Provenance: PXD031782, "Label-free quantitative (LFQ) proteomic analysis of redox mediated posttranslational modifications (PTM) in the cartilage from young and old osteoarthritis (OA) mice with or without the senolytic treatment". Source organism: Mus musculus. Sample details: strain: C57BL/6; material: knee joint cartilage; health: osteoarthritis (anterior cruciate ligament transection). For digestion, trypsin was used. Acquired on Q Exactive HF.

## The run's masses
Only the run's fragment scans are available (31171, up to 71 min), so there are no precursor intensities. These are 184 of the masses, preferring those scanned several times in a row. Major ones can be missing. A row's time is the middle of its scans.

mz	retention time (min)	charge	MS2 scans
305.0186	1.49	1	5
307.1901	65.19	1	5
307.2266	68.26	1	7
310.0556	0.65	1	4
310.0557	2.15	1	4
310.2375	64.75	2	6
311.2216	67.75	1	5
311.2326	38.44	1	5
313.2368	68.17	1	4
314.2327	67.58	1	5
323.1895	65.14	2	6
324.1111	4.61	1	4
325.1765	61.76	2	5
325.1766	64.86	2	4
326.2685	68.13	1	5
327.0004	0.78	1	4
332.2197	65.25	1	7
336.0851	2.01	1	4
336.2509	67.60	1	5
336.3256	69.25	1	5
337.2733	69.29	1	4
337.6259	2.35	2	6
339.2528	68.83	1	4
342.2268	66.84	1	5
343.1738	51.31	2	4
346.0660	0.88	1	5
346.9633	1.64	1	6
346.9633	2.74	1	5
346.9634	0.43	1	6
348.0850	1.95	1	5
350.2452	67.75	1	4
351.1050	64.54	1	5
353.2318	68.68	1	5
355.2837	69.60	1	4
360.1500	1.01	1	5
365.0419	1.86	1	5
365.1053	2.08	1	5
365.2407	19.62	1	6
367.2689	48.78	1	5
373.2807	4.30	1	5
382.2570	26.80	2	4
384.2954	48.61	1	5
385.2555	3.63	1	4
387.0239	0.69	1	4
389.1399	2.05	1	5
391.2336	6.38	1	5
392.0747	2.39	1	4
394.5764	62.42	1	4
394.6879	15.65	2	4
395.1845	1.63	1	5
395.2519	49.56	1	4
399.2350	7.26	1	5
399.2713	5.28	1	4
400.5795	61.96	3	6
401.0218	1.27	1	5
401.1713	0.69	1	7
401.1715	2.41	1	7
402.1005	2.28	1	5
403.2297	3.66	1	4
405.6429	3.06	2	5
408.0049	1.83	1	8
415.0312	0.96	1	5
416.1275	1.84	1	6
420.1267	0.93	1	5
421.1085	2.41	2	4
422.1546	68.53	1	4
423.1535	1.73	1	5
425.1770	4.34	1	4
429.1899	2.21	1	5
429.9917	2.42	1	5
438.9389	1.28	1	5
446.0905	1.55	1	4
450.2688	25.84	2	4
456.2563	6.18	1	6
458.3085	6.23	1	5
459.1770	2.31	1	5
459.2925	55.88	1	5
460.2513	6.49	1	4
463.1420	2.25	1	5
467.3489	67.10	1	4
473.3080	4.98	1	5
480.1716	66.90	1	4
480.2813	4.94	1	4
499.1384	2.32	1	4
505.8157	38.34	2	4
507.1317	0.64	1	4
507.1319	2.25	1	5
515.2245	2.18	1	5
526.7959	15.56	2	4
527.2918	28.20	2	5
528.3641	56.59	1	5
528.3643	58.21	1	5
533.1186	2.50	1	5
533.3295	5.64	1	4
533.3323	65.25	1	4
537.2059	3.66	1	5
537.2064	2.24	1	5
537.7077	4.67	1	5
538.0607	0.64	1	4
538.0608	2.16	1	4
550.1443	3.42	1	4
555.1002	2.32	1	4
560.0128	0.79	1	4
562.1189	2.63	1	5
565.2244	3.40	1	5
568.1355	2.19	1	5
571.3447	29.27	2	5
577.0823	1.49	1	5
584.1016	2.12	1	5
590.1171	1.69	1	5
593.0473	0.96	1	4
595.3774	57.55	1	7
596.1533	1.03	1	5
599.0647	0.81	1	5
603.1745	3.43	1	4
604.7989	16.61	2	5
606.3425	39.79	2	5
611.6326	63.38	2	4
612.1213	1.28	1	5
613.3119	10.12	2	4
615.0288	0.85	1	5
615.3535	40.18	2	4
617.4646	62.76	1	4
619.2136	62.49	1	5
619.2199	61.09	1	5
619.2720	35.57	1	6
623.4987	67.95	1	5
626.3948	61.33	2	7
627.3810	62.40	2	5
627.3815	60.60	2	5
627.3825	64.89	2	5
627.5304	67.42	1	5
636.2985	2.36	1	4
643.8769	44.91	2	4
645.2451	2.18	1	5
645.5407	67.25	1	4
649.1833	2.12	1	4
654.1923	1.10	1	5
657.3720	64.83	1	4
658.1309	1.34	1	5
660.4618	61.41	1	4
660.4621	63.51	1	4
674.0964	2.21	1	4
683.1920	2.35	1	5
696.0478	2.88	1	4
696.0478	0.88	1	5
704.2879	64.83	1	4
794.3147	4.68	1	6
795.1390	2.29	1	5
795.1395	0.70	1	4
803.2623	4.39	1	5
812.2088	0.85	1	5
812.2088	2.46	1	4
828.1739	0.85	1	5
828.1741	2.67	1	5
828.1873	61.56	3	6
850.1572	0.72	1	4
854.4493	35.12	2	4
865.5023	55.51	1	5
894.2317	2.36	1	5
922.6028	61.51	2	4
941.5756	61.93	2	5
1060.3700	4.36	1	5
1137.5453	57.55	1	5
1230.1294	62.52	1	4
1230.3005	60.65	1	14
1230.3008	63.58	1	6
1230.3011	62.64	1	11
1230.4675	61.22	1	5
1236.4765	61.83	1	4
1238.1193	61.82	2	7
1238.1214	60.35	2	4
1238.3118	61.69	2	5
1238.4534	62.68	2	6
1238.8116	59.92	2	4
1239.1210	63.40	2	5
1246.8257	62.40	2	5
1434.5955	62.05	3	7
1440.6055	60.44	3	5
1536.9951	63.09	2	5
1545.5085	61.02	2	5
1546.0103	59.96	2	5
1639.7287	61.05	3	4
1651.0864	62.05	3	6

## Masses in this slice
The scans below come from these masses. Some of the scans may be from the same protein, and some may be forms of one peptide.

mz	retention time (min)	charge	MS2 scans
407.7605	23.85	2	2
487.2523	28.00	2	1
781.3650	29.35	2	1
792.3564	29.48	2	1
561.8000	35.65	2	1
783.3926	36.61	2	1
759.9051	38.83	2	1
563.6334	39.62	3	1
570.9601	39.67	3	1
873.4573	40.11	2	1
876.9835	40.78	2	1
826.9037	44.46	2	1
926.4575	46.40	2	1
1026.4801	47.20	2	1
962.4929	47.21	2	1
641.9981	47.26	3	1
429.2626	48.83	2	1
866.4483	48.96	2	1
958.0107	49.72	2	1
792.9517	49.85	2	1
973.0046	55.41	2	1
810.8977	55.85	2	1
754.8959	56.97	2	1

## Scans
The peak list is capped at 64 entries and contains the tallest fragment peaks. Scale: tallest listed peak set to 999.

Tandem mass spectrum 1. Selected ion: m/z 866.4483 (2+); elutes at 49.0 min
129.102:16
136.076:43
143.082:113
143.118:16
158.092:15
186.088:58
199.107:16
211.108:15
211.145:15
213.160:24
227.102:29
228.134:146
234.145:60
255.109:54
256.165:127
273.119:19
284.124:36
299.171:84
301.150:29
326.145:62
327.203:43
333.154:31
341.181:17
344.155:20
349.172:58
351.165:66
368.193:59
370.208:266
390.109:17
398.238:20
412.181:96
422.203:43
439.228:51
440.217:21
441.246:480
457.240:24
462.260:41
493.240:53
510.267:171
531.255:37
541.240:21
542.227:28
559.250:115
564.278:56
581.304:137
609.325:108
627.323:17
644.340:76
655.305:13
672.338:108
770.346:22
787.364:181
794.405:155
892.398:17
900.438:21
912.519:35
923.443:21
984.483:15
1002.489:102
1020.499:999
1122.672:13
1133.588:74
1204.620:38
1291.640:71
Identified fragments:
  129.10 y1-H2O
  143.08 b1
  158.09 internal NA-CO
  186.09 internal NA
  199.11 internal PE-CO
  211.15 internal IP
  227.10 internal PE
  228.13 internal LN
  234.15 y2
  255.11 internal NAS-H2O
  256.17 b2
  273.12 internal NAS
  284.12 internal PEG
  299.17 internal LNA
  333.15 internal GQF
  344.16 internal NASA
  349.17 y3
  370.21 b3
  412.18 internal PEGQ
  441.25 b4
  462.26 y4
  510.27 b5-H2O
  559.25 internal PEGQF
  581.30 b6-H2O
  609.33 y5
  672.34 internal PEGQFI
  794.41 y7
  923.44 y8
  1002.49 y9-H2O
  1020.50 y9
  1133.59 y10
  1204.62 y11
Putative peptide: (carb)-VLNASAIPEGQFIDSK [fairly high]

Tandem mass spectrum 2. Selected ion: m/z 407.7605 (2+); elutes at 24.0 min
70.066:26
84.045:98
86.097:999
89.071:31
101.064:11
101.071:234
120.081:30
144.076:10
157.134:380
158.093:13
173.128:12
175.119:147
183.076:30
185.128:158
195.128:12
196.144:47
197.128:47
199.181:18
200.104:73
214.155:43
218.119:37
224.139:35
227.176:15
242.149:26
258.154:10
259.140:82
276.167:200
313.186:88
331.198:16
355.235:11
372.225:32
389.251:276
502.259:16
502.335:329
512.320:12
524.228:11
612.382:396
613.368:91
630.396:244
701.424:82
Identified fragments:
  84.05 imm(Q-NH3)
  86.10 imm(L/I)
  101.07 imm(Q)
  157.13 a2
  158.09 y1-NH3
  175.12 y1
  185.13 b2
  199.18 internal LI-CO
  200.10 internal AQ
  214.16 internal QL-CO
  227.18 internal LI
  242.15 internal QL
  258.15 y2-H2O
  259.14 y2-NH3
  276.17 y2
  313.19 b3
  355.24 internal QLI
  372.23 y3-NH3
  389.25 y3
  502.34 y4
  612.38 y5-H2O
  613.37 y5-NH3
  630.40 y5
  701.42 y6
Putative peptide: LAQLITR [low] / LAQIITR [low]

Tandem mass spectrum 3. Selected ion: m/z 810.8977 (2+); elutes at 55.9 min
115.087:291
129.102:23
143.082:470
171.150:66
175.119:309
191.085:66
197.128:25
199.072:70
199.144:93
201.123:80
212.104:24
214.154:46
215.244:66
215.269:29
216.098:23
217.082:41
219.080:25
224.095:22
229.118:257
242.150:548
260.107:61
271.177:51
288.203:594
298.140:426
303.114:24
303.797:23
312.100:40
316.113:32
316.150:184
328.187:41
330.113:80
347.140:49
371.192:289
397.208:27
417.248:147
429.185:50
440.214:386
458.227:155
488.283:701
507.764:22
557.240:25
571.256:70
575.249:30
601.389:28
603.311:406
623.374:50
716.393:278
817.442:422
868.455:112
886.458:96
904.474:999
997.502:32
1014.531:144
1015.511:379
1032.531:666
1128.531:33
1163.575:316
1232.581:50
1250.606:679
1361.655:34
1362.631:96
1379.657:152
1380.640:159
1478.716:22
Identified fragments:
  115.09 a1
  143.08 b1
  175.12 y1
  191.09 internal SM-CO
  199.07 internal ES-H2O
  201.12 internal VE-CO
  214.15 a2
  216.10 internal QS
  217.08 internal ES
  219.08 internal SM
  229.12 internal VE
  242.15 b2
  260.11 internal MQ
  271.18 y2-NH3
  288.20 y2
  298.14 internal VES-H2O
  316.11 internal DAE
  316.15 internal VES
  347.14 internal SMQ
  371.19 b3
  417.25 y3
  440.21 b4-H2O
  458.23 b4
  488.28 y4
  507.76 y9-H2O 2+
  571.26 b5-H2O
  603.31 y5
  716.39 y6
  817.44 y7
  886.46 y8-H2O
  904.47 y8
  1014.53 y9-H2O
  1015.51 y9-NH3
  1032.53 y9
  1163.58 y10
  1250.61 y11
  1362.63 y12-NH3
  1379.66 y12
  1478.72 y13
Putative peptide: (carb)-VVESMQSTLDAEIR [fairly high]

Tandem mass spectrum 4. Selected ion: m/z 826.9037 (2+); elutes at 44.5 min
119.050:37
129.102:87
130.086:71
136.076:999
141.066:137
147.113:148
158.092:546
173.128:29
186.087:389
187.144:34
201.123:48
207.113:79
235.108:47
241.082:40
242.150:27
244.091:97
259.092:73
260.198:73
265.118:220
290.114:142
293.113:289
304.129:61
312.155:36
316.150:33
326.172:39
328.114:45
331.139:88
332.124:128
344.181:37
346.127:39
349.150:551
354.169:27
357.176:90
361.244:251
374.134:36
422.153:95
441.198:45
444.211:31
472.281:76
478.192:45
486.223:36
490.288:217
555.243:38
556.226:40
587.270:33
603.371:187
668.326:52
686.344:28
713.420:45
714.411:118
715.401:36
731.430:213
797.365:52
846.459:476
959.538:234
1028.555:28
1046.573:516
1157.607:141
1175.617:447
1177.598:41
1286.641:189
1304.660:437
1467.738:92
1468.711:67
Identified fragments:
  129.10 y1-H2O
  130.09 y1-NH3
  136.08 imm(Y)
  147.11 y1
  158.09 a2
  173.13 internal SL-CO
  186.09 b2
  201.12 internal SL
  207.11 internal AY-CO
  235.11 internal AY
  241.08 internal EE-H2O
  242.15 internal QL
  244.09 internal DQ
  259.09 internal EE
  260.20 y2
  265.12 internal YE-CO
  293.11 internal YE
  316.15 internal SLD
  326.17 internal LET-H2O
  328.11 internal EES-H2O
  331.14 b3-H2O
  332.12 b3-NH3
  344.18 internal LET
  346.13 internal EES
  349.15 b3
  357.18 internal LDQ
  361.24 y3
  422.15 internal YEE
  444.21 internal SLDQ
  472.28 y4-H2O
  478.19 b4
  486.22 internal DQLE
  490.29 y4
  603.37 y5
  713.42 y6-H2O
  714.41 y6-NH3
  731.43 y6
  846.46 y7
  959.54 y8
  1028.56 y9-H2O
  1046.57 y9
  1157.61 y10-H2O
  1175.62 y10
  1286.64 y11-H2O
  1304.66 y11
Putative peptide: NAYEESLDQLETLK [high]

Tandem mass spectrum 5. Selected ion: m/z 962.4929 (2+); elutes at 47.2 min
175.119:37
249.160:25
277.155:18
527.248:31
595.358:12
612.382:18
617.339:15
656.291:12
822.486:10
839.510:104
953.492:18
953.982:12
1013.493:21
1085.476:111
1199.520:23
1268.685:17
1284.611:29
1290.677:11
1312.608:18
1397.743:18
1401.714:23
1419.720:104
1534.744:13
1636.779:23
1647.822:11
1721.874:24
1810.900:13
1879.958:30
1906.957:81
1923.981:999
Identified fragments:
  175.12 y1
  249.16 a2
  277.16 b2
  595.36 y5-NH3
  612.38 y5
  656.29 b5
  822.49 y7-NH3
  839.51 y7
  953.49 parent-H2O 2+
  953.98 parent-NH3 2+
  1085.48 b9
  1199.52 b10
  1268.69 y11
  1284.61 a11
  1312.61 b11
  1401.71 y12-H2O
  1419.72 y12
  1534.74 y13
  1636.78 b14
  1647.82 y14
  1810.90 y15
  1923.98 parent
Putative peptide: LYIDETVNDNIPLNLR plus a sodium ion in place of a proton (+21.982 Da), site not determined [fairly high]

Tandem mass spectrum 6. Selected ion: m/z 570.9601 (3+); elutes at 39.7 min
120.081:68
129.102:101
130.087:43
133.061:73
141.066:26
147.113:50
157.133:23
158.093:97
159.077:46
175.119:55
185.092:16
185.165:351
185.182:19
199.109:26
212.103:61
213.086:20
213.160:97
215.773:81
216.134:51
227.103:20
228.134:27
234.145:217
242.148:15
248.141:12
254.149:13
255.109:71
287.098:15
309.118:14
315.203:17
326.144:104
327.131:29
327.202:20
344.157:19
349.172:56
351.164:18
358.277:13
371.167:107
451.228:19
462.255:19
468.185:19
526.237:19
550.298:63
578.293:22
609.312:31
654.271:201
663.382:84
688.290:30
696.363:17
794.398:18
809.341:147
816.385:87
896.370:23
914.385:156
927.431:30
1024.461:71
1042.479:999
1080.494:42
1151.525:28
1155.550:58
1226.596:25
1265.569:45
Compared with scan 1, this peptide measures about 21.02 Da lighter. Recurring here: scan 1's y2, y3, y4 and y7.
Identified fragments:
  120.08 imm(F)
  129.10 y1-H2O
  130.09 y1-NH3
  141.07 internal AS-H2O
  147.11 y1
  159.08 internal AS
  185.17 a2
  213.16 b2
  216.13 y2-H2O
  228.13 internal LN
  234.15 y2
  327.20 b3
  344.16 internal NASA
  349.17 y3
  462.26 y4
  794.40 y7
  1024.46 y9-H2O
  1042.48 y9
  1226.60 y11
Putative peptide: VLNASAIPEGQFIDSK with a sodium ion in place of a proton (+21.982 Da); the site is not settled [fairly high]

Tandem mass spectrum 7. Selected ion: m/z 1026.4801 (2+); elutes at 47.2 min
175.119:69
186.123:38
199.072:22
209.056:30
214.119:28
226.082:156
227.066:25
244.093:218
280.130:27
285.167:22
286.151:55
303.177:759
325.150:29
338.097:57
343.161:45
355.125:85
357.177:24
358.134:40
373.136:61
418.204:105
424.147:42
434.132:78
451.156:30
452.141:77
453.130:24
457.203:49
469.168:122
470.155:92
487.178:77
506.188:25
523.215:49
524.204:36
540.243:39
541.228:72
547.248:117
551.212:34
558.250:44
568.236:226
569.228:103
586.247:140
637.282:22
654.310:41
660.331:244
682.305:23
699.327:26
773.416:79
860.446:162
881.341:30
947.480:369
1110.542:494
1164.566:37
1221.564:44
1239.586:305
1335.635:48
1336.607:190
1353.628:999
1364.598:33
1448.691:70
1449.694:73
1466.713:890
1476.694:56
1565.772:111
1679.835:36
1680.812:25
Identified fragments:
  175.12 y1
  186.12 internal NV-CO
  214.12 internal NV
  226.08 b2-H2O
  227.07 b2-NH3
  244.09 b2
  285.17 y2-H2O
  286.15 y2-NH3
  303.18 y2
  325.15 internal ENV-H2O
  343.16 internal ENV
  355.13 b3-H2O
  357.18 internal INE
  358.13 internal NEN
  373.14 b3
  418.20 y3
  457.20 internal NENV
  469.17 b4-H2O
  470.16 b4-NH3
  487.18 b4
  547.25 y4
  558.25 a5
  568.24 b5-H2O
  586.25 b5
  660.33 y5
  682.31 b6-NH3
  699.33 b6
  773.42 y6
  860.45 y7
  947.48 y8
  1110.54 y9
  1239.59 y10
  1336.61 y11-NH3
  1353.63 y11
  1448.69 y12-H2O
  1449.69 y12-NH3
  1466.71 y12
  1565.77 y13
  1679.84 y14
Putative peptide: ENENVINEYSSILEDQR [high]

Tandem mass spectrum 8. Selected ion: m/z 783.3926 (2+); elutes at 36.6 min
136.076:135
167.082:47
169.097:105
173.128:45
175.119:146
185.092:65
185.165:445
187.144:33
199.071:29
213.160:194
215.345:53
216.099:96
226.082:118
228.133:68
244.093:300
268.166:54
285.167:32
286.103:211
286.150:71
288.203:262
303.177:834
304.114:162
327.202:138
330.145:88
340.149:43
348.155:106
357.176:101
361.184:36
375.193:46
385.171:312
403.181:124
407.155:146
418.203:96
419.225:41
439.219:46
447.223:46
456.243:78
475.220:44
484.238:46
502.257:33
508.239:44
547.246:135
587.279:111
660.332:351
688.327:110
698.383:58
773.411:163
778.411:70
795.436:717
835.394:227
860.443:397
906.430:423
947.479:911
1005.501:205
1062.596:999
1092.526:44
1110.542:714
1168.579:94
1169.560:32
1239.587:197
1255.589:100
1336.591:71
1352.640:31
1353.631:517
Compared with scan 7, the neutral mass is about 486.17 Da lighter. Recurring here: that scan's y4, y5, y6, y7, y8, y9, y10 and y11.
Identified fragments:
  136.08 imm(Y)
  175.12 y1
  185.17 a2
  213.16 b2
  216.10 internal NE-CO
  226.08 internal NE-H2O
  228.13 internal IN
  244.09 internal NE
  285.17 y2-H2O
  286.15 y2-NH3
  303.18 y2
  327.20 b3
  357.18 internal INE
  407.16 internal NEY
  418.20 y3
  439.22 b4-NH3
  456.24 b4
  547.25 y4
  660.33 y5
  688.33 b6-H2O
  773.41 y6
  860.44 y7
  947.48 y8
  1092.53 y9-H2O
  1110.54 y9
  1239.59 y10
  1336.59 y11-NH3
  1353.63 y11
Putative peptide: VINEYSSILEDQR [high]

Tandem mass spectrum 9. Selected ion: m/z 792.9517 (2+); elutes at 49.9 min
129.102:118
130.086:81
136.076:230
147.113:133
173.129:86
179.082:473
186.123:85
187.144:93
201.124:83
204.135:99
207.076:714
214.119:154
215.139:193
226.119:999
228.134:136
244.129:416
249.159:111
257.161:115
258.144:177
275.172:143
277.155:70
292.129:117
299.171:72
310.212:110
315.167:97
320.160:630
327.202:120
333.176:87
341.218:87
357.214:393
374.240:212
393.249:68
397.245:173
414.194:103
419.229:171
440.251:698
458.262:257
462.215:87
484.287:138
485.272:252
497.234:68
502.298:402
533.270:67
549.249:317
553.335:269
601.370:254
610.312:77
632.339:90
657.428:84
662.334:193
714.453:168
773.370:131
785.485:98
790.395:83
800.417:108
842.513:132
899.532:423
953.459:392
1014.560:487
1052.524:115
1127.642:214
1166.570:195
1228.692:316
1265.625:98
Identified fragments:
  129.10 y1-H2O
  130.09 y1-NH3
  147.11 y1
  187.14 internal IT-CO
  215.14 internal IT
  226.12 b2-H2O
  228.13 internal VQ
  244.13 b2
  257.16 y2-H2O
  258.14 y2-NH3
  275.17 y2
  299.17 internal GGAL
  327.20 internal VQV
  341.22 internal LVQ
  357.21 b3
  374.24 y3
  393.25 y7 2+
  440.25 b4-H2O
  458.26 b4
  484.29 y4-H2O
  485.27 y4-NH3
  502.30 y4
  553.34 b5-H2O
  601.37 y5
  714.45 y6
  785.49 y7
  800.42 b8
  842.51 y8
  899.53 y9
  1014.56 y10
  1127.64 y11
  1228.69 y12
Putative peptide: (carb)-SIITLDGGALVQVQK [fairly high]

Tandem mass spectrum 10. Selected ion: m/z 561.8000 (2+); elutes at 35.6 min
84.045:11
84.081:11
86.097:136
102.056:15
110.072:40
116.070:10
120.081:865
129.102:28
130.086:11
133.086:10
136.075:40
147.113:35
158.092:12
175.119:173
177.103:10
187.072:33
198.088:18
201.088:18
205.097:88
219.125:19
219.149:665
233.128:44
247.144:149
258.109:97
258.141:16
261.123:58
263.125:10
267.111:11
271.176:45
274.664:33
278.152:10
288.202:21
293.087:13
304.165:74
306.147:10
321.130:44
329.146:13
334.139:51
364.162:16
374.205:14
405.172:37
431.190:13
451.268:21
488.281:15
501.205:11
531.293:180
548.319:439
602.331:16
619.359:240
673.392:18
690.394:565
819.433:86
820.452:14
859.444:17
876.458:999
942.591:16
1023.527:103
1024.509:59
Identified fragments:
  84.05 imm(E-H2O)
  86.10 imm(L/I)
  102.06 imm(E)
  120.08 imm(F)
  136.08 imm(Y)
  158.09 y1-NH3
  175.12 y1
  177.10 internal FG-CO
  187.07 internal GE
  201.09 internal EA
  205.10 internal FG
  219.15 a2
  233.13 internal PY-CO
  247.14 b2
  258.11 internal GEA
  261.12 internal PY
  271.18 y2-NH3
  288.20 y2
  304.17 b3
  329.15 internal GEAA
  334.14 internal FGE
  374.21 internal PYL
  451.27 y3
  531.29 y4-NH3
  548.32 y4
  602.33 y5-NH3
  619.36 y5
  690.39 y6
  819.43 y7
  859.44 y8-NH3
  876.46 y8
  1023.53 y9
Putative peptide: VFGEAAPYLR [high]

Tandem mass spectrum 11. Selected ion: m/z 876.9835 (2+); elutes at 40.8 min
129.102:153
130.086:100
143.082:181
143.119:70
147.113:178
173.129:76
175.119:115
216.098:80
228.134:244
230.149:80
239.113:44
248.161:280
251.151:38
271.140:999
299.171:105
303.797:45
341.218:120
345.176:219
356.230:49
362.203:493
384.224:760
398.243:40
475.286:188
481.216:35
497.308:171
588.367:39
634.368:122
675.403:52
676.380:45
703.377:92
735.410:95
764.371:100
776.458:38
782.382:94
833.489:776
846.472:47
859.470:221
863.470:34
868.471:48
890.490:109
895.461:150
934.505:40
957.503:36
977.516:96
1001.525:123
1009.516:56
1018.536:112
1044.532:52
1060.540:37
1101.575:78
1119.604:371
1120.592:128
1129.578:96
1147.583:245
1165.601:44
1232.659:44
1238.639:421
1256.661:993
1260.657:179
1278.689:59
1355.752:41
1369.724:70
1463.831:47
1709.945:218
Identified fragments:
  129.10 y1-H2O
  130.09 y1-NH3
  143.08 b1
  147.11 y1
  216.10 internal NT
  228.13 internal IN
  230.15 y2-H2O
  239.11 internal HT
  248.16 y2
  251.15 internal LH
  271.14 b2
  341.22 internal LIN
  345.18 y3-NH3
  356.23 a3
  362.20 y3
  384.22 b3
  475.29 y4
  481.22 internal HTQN
  497.31 b4
  588.37 y5
  634.37 b5
  675.40 y6
  676.38 y12-H2O 2+
  735.41 b6
  776.46 y7
  863.47 b7
  868.47 parent-NH3 2+
  890.49 y8
  977.52 b8
  1001.53 y9-NH3
  1018.54 y9
  1060.54 b9-H2O
  1101.58 y10-H2O
  1119.60 y10
  1147.58 b10-H2O
  1165.60 b10
  1238.64 y11-H2O
  1256.66 y11
  1260.66 b11-H2O
  1278.69 b11
  1369.72 y12
Putative peptide: (carb)-VQLLHTQNTSLINTK [fairly high]

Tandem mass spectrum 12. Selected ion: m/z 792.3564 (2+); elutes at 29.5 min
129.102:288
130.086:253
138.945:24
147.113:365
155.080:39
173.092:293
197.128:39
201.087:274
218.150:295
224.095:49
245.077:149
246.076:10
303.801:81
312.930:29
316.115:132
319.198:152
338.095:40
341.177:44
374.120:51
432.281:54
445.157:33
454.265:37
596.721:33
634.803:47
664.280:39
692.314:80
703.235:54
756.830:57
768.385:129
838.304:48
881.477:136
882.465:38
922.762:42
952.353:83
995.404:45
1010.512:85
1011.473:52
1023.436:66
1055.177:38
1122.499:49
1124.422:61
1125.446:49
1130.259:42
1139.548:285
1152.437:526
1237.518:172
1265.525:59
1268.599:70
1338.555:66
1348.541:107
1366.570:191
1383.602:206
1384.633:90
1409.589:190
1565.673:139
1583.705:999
Identified fragments:
  129.10 y1-H2O
  130.09 y1-NH3
  147.11 y1
  173.09 a2
  201.09 b2
  218.15 y2
  245.08 internal ED
  316.12 b3
  319.20 y3
  374.12 internal EDE
  432.28 y4
  445.16 b4
  634.80 y11 2+
  692.31 y12 2+
  703.24 b6
  756.83 y13 2+
  768.39 y7
  881.48 y8
  1010.51 y9
  1139.55 y10
  1152.44 b10
  1237.52 a11
  1265.53 b11
  1268.60 y11
  1348.54 b12-H2O
  1366.57 b12
  1583.71 parent
Putative peptide: AEDEEEINAELTAK, carrying a sodium ion in place of a proton (+21.982 Da) at an undetermined site [fairly high]

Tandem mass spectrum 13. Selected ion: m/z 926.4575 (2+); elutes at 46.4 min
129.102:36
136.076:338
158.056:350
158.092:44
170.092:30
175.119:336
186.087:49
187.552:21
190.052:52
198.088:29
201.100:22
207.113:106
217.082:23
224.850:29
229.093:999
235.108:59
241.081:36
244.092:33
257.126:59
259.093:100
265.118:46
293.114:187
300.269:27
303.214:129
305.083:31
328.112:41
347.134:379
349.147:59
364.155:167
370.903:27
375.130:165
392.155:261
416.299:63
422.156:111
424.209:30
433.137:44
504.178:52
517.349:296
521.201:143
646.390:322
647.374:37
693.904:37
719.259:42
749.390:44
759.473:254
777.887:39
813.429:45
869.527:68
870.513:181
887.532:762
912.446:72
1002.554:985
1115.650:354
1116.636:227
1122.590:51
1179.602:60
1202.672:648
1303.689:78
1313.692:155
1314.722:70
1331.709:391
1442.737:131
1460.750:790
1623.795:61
Identified fragments:
  136.08 imm(Y)
  158.06 b1
  158.09 y1-NH3
  175.12 y1
  201.10 a2
  207.11 internal AY-CO
  217.08 internal ES
  229.09 b2
  235.11 internal AY
  241.08 internal EE-H2O
  244.09 internal DQ
  259.09 internal EE
  265.12 internal YE-CO
  293.11 internal YE
  303.21 y2
  364.16 a3
  375.13 b3-NH3
  392.16 b3
  416.30 y3
  422.16 internal YEE
  504.18 b4-NH3
  517.35 y4
  521.20 b4
  646.39 y5
  719.26 b6-H2O
  759.47 y6
  869.53 y7-H2O
  870.51 y7-NH3
  887.53 y7
  1002.55 y8
  1115.65 y9
  1202.67 y10
  1313.69 y11-H2O
  1331.71 y11
  1442.74 y12-H2O
  1460.75 y12
  1623.80 y13
Putative peptide: (carb)-NAYEESLDQLETLKR [fairly high]

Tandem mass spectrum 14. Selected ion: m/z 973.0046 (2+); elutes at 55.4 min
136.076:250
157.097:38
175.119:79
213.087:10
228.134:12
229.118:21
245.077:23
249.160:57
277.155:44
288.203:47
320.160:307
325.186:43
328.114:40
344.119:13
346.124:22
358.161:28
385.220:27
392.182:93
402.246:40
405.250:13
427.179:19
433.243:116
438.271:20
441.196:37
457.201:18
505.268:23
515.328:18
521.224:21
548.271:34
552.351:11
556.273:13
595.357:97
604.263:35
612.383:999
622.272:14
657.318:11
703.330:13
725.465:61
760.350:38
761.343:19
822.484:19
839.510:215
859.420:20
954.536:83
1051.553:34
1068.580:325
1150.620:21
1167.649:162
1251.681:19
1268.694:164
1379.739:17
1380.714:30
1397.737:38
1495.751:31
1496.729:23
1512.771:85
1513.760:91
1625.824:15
Compared with scan 5, this peptide measures about 21.02 Da heavier. Recurring here: that scan's y1, y5, y7 and y11.
Identified fragments:
  136.08 imm(Y)
  157.10 b1
  175.12 y1
  228.13 internal NI
  229.12 internal ID
  245.08 internal DE
  249.16 internal YI-CO
  277.16 internal YI
  288.20 y2
  320.16 b2
  325.19 internal NIP
  328.11 internal DET-H2O
  344.12 internal NDN
  346.12 internal DET
  358.16 internal IDE
  385.22 y3-NH3
  392.18 internal YID
  402.25 y3
  405.25 a3
  433.24 b3
  438.27 internal NIPL
  457.20 internal NDNI
  515.33 y4
  521.22 internal YIDE
  548.27 b4
  595.36 y5-NH3
  612.38 y5
  725.47 y6
  760.35 b6-H2O
  822.48 y7-NH3
  839.51 y7
  859.42 b7-H2O
  954.54 y8
  1051.55 y9-NH3
  1068.58 y9
  1150.62 y10-NH3
  1167.65 y10
  1268.69 y11
  1379.74 y12-H2O
  1380.71 y12-NH3
  1397.74 y12
  1495.75 y13-NH3
  1512.77 y13
Putative peptide: (carb)-LYIDETVNDNIPLNLR [fairly high]

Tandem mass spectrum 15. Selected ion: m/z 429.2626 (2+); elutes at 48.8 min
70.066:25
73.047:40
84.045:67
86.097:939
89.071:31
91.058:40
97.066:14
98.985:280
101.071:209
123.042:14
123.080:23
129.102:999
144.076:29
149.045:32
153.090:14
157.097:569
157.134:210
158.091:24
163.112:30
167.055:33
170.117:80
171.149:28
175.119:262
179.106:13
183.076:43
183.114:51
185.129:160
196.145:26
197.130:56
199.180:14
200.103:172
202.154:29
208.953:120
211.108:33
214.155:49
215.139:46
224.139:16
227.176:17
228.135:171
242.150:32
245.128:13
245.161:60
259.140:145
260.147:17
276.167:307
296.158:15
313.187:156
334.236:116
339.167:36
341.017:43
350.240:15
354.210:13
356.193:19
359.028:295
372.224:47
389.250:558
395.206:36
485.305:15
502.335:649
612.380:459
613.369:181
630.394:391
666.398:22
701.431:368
Identified fragments:
  84.05 imm(Q-NH3)
  86.10 imm(L/I)
  101.07 imm(Q)
  129.10 a1
  157.10 b1
  158.09 y1-NH3
  175.12 y1
  197.13 internal IT-H2O
  199.18 internal LI-CO
  200.10 internal AQ
  214.16 internal QL-CO
  215.14 internal IT
  227.18 internal LI
  228.14 b2
  242.15 internal QL
  259.14 y2-NH3
  276.17 y2
  313.19 internal AQL
  339.17 b3-NH3
  356.19 b3
  372.22 y3-NH3
  389.25 y3
  485.31 y4-NH3
  502.34 y4
  612.38 y5-H2O
  613.37 y5-NH3
  630.39 y5
  701.43 y6
Putative peptide: (carb)-LAQLITR [low] / (carb)-LAQIITR [low]

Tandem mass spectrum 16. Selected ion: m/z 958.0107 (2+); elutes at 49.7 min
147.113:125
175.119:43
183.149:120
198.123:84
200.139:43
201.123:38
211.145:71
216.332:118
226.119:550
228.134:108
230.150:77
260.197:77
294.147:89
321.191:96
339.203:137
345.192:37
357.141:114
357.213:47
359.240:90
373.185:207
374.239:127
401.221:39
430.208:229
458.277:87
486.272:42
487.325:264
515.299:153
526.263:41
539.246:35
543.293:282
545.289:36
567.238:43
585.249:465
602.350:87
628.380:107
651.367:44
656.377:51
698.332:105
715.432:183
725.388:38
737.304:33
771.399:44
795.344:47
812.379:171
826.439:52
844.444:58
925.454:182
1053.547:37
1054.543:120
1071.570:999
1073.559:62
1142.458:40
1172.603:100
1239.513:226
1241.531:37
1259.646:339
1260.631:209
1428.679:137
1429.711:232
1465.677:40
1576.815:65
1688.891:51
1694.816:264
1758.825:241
Identified fragments:
  147.11 y1
  183.15 a2
  198.12 internal PQ-CO
  200.14 internal IN-CO
  201.12 internal IS
  211.15 b2
  226.12 internal PQ
  228.13 internal IN
  260.20 y2
  321.19 b3-H2O
  339.20 b3
  357.14 internal PGSD
  357.21 y3-NH3
  373.19 internal PQF
  374.24 y3
  430.21 internal PQFG
  458.28 a4
  486.27 b4
  487.33 y4
  515.30 a5
  526.26 b5-NH3
  543.29 b5
  585.25 internal PGSDLD
  602.35 y5
  628.38 a6
  656.38 b6
  715.43 y6
  826.44 b8-H2O
  1053.55 y10-H2O
  1054.54 y10-NH3
  1071.57 y10
  1172.60 y11
  1259.65 y12
  1576.82 y15
Putative peptide: LPQFGISTPGSDLDINIK [high]

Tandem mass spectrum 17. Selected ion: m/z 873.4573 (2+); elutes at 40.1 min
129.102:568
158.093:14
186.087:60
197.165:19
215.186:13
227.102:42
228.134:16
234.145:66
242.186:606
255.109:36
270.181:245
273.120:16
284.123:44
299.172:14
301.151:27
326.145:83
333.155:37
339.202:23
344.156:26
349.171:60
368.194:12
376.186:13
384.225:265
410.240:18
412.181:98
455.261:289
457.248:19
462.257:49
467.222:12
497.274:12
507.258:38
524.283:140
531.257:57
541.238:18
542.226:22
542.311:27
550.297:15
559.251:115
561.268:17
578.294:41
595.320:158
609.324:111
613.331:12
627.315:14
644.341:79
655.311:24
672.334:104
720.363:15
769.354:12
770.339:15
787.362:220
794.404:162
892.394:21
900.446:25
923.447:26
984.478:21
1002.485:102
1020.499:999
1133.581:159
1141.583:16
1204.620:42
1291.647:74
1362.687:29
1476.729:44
Identified fragments:
  129.10 a1
  158.09 internal NA-CO
  186.09 internal NA
  227.10 internal PE
  228.13 internal LN
  234.15 y2
  242.19 a2
  255.11 internal NAS-H2O
  270.18 b2
  273.12 internal NAS
  284.12 internal PEG
  299.17 internal LNA
  333.16 internal GQF
  344.16 internal NASA
  349.17 y3
  376.19 internal FID
  384.23 b3
  412.18 internal PEGQ
  455.26 b4
  462.26 y4
  524.28 b5-H2O
  559.25 internal PEGQF
  595.32 b6-H2O
  609.32 y5
  613.33 b6
  672.33 internal PEGQFI
  794.40 y7
  923.45 y8
  1002.49 y9-H2O
  1020.50 y9
  1133.58 y10
  1204.62 y11
  1291.65 y12
  1362.69 y13
  1476.73 y14
Putative peptide: (carb)-ILNASAIPEGQFIDSK [fairly high]

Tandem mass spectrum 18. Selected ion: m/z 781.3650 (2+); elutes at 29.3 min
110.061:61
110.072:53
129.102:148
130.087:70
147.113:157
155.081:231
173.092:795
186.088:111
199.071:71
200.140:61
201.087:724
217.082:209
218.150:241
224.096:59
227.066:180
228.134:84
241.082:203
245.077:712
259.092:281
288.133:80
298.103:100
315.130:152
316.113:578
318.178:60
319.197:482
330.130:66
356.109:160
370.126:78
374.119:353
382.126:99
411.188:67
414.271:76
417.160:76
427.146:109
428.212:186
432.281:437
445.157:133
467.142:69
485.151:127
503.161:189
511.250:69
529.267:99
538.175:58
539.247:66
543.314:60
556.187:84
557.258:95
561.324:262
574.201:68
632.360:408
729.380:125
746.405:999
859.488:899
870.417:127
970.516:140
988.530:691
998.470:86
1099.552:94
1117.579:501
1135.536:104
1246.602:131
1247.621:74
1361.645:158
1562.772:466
Against scan 12, this peptide measures about 21.98 Da lighter. The peaks in common include scan 12's b2, b3, b4, y1, y2, y3 and y4. Moved by the same mass: that scan's y7 to 746.41, y8 to 859.49, y9 to 988.53, y10 to 1117.58.
Identified fragments:
  129.10 y1-H2O
  130.09 y1-NH3
  147.11 y1
  173.09 a2
  186.09 internal NA
  200.14 y2-H2O
  201.09 b2
  217.08 internal ED-CO
  218.15 y2
  227.07 internal ED-H2O
  228.13 internal IN
  241.08 internal EE-H2O
  245.08 internal ED
  259.09 internal EE
  298.10 b3-H2O
  315.13 internal NAE
  316.11 b3
  319.20 y3
  356.11 internal EDE-H2O
  374.12 internal EDE
  414.27 y4-H2O
  417.16 a4
  427.15 b4-H2O
  428.21 internal EINA
  432.28 y4
  445.16 b4
  503.16 internal EDEE
  543.31 y5-H2O
  556.19 b5-H2O
  561.32 y5
  574.20 b5
  632.36 y6
  729.38 y7-NH3
  746.41 y7
  859.49 y8
  970.52 y9-H2O
  988.53 y9
  1099.55 y10-H2O
  1117.58 y10
  1361.65 y12
Putative peptide: AEDEEEINAELTAK [high]

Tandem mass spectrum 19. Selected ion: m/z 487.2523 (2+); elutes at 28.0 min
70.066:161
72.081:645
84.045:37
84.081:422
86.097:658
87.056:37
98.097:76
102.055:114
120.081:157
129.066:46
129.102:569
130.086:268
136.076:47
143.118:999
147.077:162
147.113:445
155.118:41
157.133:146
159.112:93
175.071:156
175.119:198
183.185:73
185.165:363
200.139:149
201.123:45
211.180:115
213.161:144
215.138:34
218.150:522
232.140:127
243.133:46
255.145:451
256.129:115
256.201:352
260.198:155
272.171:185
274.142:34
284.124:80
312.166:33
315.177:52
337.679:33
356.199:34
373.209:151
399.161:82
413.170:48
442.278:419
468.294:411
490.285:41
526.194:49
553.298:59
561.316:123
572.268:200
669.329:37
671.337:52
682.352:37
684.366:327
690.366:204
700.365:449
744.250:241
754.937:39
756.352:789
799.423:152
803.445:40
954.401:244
Identified fragments:
  72.08 imm(V)
  84.08 imm(K-NH3)
  120.08 imm(F)
  129.10 y1-H2O
  130.09 y1-NH3
  147.08 a2
  147.11 y1
  175.07 b2
  200.14 y2-H2O
  201.12 y2-NH3
  218.15 y2
  256.13 b3-H2O
  274.14 b3
  553.30 y5
  682.35 y6-H2O
  700.37 y6
  756.35 b7
  799.42 y7
Putative peptide: SSVFVVDAK with a sodium ion in place of a proton (+21.982 Da) (unlocalised) [fairly high]

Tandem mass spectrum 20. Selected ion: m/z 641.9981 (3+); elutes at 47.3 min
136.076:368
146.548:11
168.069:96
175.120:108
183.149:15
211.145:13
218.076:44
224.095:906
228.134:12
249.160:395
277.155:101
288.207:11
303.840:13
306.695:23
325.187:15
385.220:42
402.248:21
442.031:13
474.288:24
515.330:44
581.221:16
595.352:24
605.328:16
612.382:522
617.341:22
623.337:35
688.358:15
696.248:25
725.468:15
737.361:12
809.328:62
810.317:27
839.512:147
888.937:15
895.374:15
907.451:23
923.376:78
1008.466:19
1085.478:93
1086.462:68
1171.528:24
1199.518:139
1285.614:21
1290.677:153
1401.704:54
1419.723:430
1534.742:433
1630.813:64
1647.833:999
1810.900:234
The same neutral mass as scan 5, at another charge and at about the same time. A modification may sit on another residue here, which would move the fragments between the two sites. Recurring here: scan 5's b10, y1, y5, y7, y12, y13, y14 and y15.
Identified fragments:
  136.08 imm(Y)
  175.12 y1
  183.15 internal IP-CO
  211.15 internal IP
  228.13 internal NI
  249.16 a2
  277.16 b2
  288.21 y2
  306.70 y5 2+
  325.19 internal NIP
  385.22 y3-NH3
  402.25 y3
  515.33 y4
  595.35 y5-NH3
  612.38 y5
  725.47 y6
  839.51 y7
  1085.48 b9
  1171.53 a10
  1199.52 b10
  1290.68 y11
  1401.70 y12-H2O
  1419.72 y12
  1534.74 y13
  1630.81 y14-NH3
  1647.83 y14
  1810.90 y15
Putative peptide: LYIDETVNDNIPLNLR and a sodium ion in place of a proton (+21.982 Da), position not fixed by the fragments [fairly high]

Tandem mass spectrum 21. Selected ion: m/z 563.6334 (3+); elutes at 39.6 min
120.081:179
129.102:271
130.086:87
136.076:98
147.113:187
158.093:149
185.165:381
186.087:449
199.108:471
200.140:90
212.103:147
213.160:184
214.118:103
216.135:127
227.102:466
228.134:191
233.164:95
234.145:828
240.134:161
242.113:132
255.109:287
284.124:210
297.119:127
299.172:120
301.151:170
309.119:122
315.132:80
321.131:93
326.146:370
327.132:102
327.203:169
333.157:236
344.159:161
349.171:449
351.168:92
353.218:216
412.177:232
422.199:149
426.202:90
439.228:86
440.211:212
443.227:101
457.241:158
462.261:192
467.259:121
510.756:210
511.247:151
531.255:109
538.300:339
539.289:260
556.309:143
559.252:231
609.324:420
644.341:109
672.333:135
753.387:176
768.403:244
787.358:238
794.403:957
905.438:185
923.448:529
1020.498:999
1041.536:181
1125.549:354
Against scan 6, this peptide measures about 21.98 Da lighter. Shared peaks include scan 6's b2, b3, y1, y2, y3, y4 and y7. Shifted by that mass: that scan's y9 to 1020.50.
Identified fragments:
  120.08 imm(F)
  129.10 y1-H2O
  130.09 y1-NH3
  147.11 y1
  158.09 internal NA-CO
  185.17 a2
  186.09 internal NA
  199.11 internal PE-CO
  200.14 internal LN-CO
  213.16 b2
  216.14 y2-H2O
  227.10 internal PE
  228.13 internal LN
  234.15 y2
  284.12 internal PEG
  297.12 internal EGQ-H2O
  299.17 internal LNA
  315.13 internal EGQ
  327.20 b3
  333.16 internal GQF
  344.16 internal NASA
  349.17 y3
  462.26 y4
  467.26 b5-H2O
  510.76 y9 2+
  538.30 b6-H2O
  556.31 b6
  559.25 internal PEGQF
  609.32 y5
  672.33 internal PEGQFI
  794.40 y7
  905.44 y8-H2O
  923.45 y8
  1020.50 y9
Putative peptide: VLNASAIPEGQFIDSK [high]

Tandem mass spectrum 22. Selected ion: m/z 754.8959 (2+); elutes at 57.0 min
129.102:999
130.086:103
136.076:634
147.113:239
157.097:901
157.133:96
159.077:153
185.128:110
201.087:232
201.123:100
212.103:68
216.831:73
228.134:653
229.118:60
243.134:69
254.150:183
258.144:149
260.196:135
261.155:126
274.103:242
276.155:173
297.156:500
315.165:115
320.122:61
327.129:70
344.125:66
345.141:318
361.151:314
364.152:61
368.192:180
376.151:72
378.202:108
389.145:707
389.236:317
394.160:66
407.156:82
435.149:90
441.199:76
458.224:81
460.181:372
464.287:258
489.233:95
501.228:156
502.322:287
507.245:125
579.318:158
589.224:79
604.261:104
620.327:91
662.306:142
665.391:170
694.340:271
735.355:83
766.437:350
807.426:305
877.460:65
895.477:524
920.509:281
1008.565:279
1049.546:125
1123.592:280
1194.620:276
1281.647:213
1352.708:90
Identified fragments:
  129.10 a1
  130.09 y1-NH3
  136.08 imm(Y)
  147.11 y1
  157.10 b1
  159.08 internal AS
  201.12 internal DI-CO
  228.13 b2
  229.12 internal DI
  243.13 internal IE
  258.14 y2-H2O
  274.10 internal SAD
  276.16 y2
  297.16 b3-H2O
  315.17 b3
  345.14 internal ASAD
  368.19 b4-H2O
  376.15 internal ETY-H2O
  378.20 internal TYL
  389.24 y3
  394.16 internal ETY
  501.23 b5
  502.32 y4
  507.25 internal IETY
  665.39 y5
  766.44 y6
  877.46 y7-H2O
  895.48 y7
  1008.57 y8
  1123.59 y9
  1194.62 y10
  1281.65 y11
  1352.71 y12
Putative peptide: (carb)-LASADIETYLLEK [fairly high]

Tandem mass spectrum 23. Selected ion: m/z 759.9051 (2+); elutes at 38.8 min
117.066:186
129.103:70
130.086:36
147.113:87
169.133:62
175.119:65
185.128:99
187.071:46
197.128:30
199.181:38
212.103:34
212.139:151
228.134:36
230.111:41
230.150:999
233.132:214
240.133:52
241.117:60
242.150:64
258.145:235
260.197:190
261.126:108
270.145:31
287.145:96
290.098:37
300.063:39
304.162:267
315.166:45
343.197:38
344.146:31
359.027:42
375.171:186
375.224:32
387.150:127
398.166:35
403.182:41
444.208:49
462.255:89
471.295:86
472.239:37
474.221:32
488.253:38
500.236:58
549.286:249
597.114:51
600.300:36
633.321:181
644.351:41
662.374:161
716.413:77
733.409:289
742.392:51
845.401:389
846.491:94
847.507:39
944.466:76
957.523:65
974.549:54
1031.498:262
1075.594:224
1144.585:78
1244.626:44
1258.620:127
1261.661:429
Identified fragments:
  117.07 a1
  129.10 y1-H2O
  130.09 y1-NH3
  147.11 y1
  185.13 internal LA
  187.07 internal GE
  212.10 internal TQ-H2O
  230.11 internal TQ
  230.15 a2
  240.13 b2-H2O
  242.15 internal QL
  258.15 b2
  260.20 y2
  290.10 internal SSD
  315.17 b3
  343.20 internal TQL
  375.22 y3
  403.18 internal LSSD
  444.21 b4
  462.26 y4
  472.24 internal ETQL
  549.29 y5
  662.37 y6
  733.41 y7
  846.49 y8
  957.52 y9-NH3
  974.55 y9
  1075.59 y10
  1144.59 b11
  1244.63 y12-NH3
  1261.66 y12
Putative peptide: (cam)-SLGETQLALSSDLK [low]

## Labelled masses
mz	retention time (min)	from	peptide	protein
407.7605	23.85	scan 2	LAQLITR (I or L uncertain)	Myh4 (or a close relative)
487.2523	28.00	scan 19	SSVFVVDAK + a sodium ion in place of a proton (+21.982 Da) (site open)	Myh4 (or a close relative)
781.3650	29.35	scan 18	AEDEEEINAELTAK	Myh4 (or a close relative)
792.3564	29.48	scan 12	AEDEEEINAELTAK and a sodium ion in place of a proton (+21.982 Da), position not fixed by the fragments	Myh4 (or a close relative)
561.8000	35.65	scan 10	VFGEAAPYLR	Myh4 (or a close relative)
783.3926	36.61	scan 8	VINEYSSILEDQR	Fgb
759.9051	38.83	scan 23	(cam)-SLGETQLALSSDLK (only a guess)	Ckap4, if the peptide is right
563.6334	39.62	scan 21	VLNASAIPEGQFIDSK	Myh4 (or a close relative)
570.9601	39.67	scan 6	VLNASAIPEGQFIDSK with a sodium ion in place of a proton (+21.982 Da); the site is not settled	Myh4 (or a close relative)
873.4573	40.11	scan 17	(carb)-ILNASAIPEGQFIDSK	a variant or close relative of Myh4
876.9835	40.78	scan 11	(carb)-VQLLHTQNTSLINTK	Myh4 (or a close relative)
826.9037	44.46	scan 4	NAYEESLDQLETLK	Myh4 (or a close relative)
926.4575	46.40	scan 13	(carb)-NAYEESLDQLETLKR	Myh4 (or a close relative)
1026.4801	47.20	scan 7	ENENVINEYSSILEDQR	Fgb
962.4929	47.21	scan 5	LYIDETVNDNIPLNLR + a sodium ion in place of a proton (+21.982 Da) (site open)	Fgb
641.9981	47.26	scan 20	LYIDETVNDNIPLNLR with a sodium ion in place of a proton (+21.982 Da); the site is not settled	Fgb
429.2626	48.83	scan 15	(carb)-LAQLITR (I or L uncertain)	Myh4 (or a close relative)
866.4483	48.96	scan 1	(carb)-VLNASAIPEGQFIDSK	Myh4 (or a close relative)
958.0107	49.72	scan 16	LPQFGISTPGSDLDINIK	Ahnak
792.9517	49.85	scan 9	(carb)-SIITLDGGALVQVQK	Fabp4
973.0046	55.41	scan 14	(carb)-LYIDETVNDNIPLNLR	Fgb
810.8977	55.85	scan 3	(carb)-VVESMQSTLDAEIR	Myh4 (or a close relative)
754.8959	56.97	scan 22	(carb)-LASADIETYLLEK	Myh4 (or a close relative)

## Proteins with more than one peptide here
- Scans 1, 2, 3, 4, 6, 10, 11, 12, 13, 15, 17, 18, 19, 21 and 22: 11 peptides of Myosin-4 (Myh4, Q5SX39) or of its close relatives.
- Scans 5, 7, 8, 14 and 20: 3 peptides of Fibrinogen beta chain (Fgb, Q8K0E8). These scans cover residues 154-186 of its 481 residues.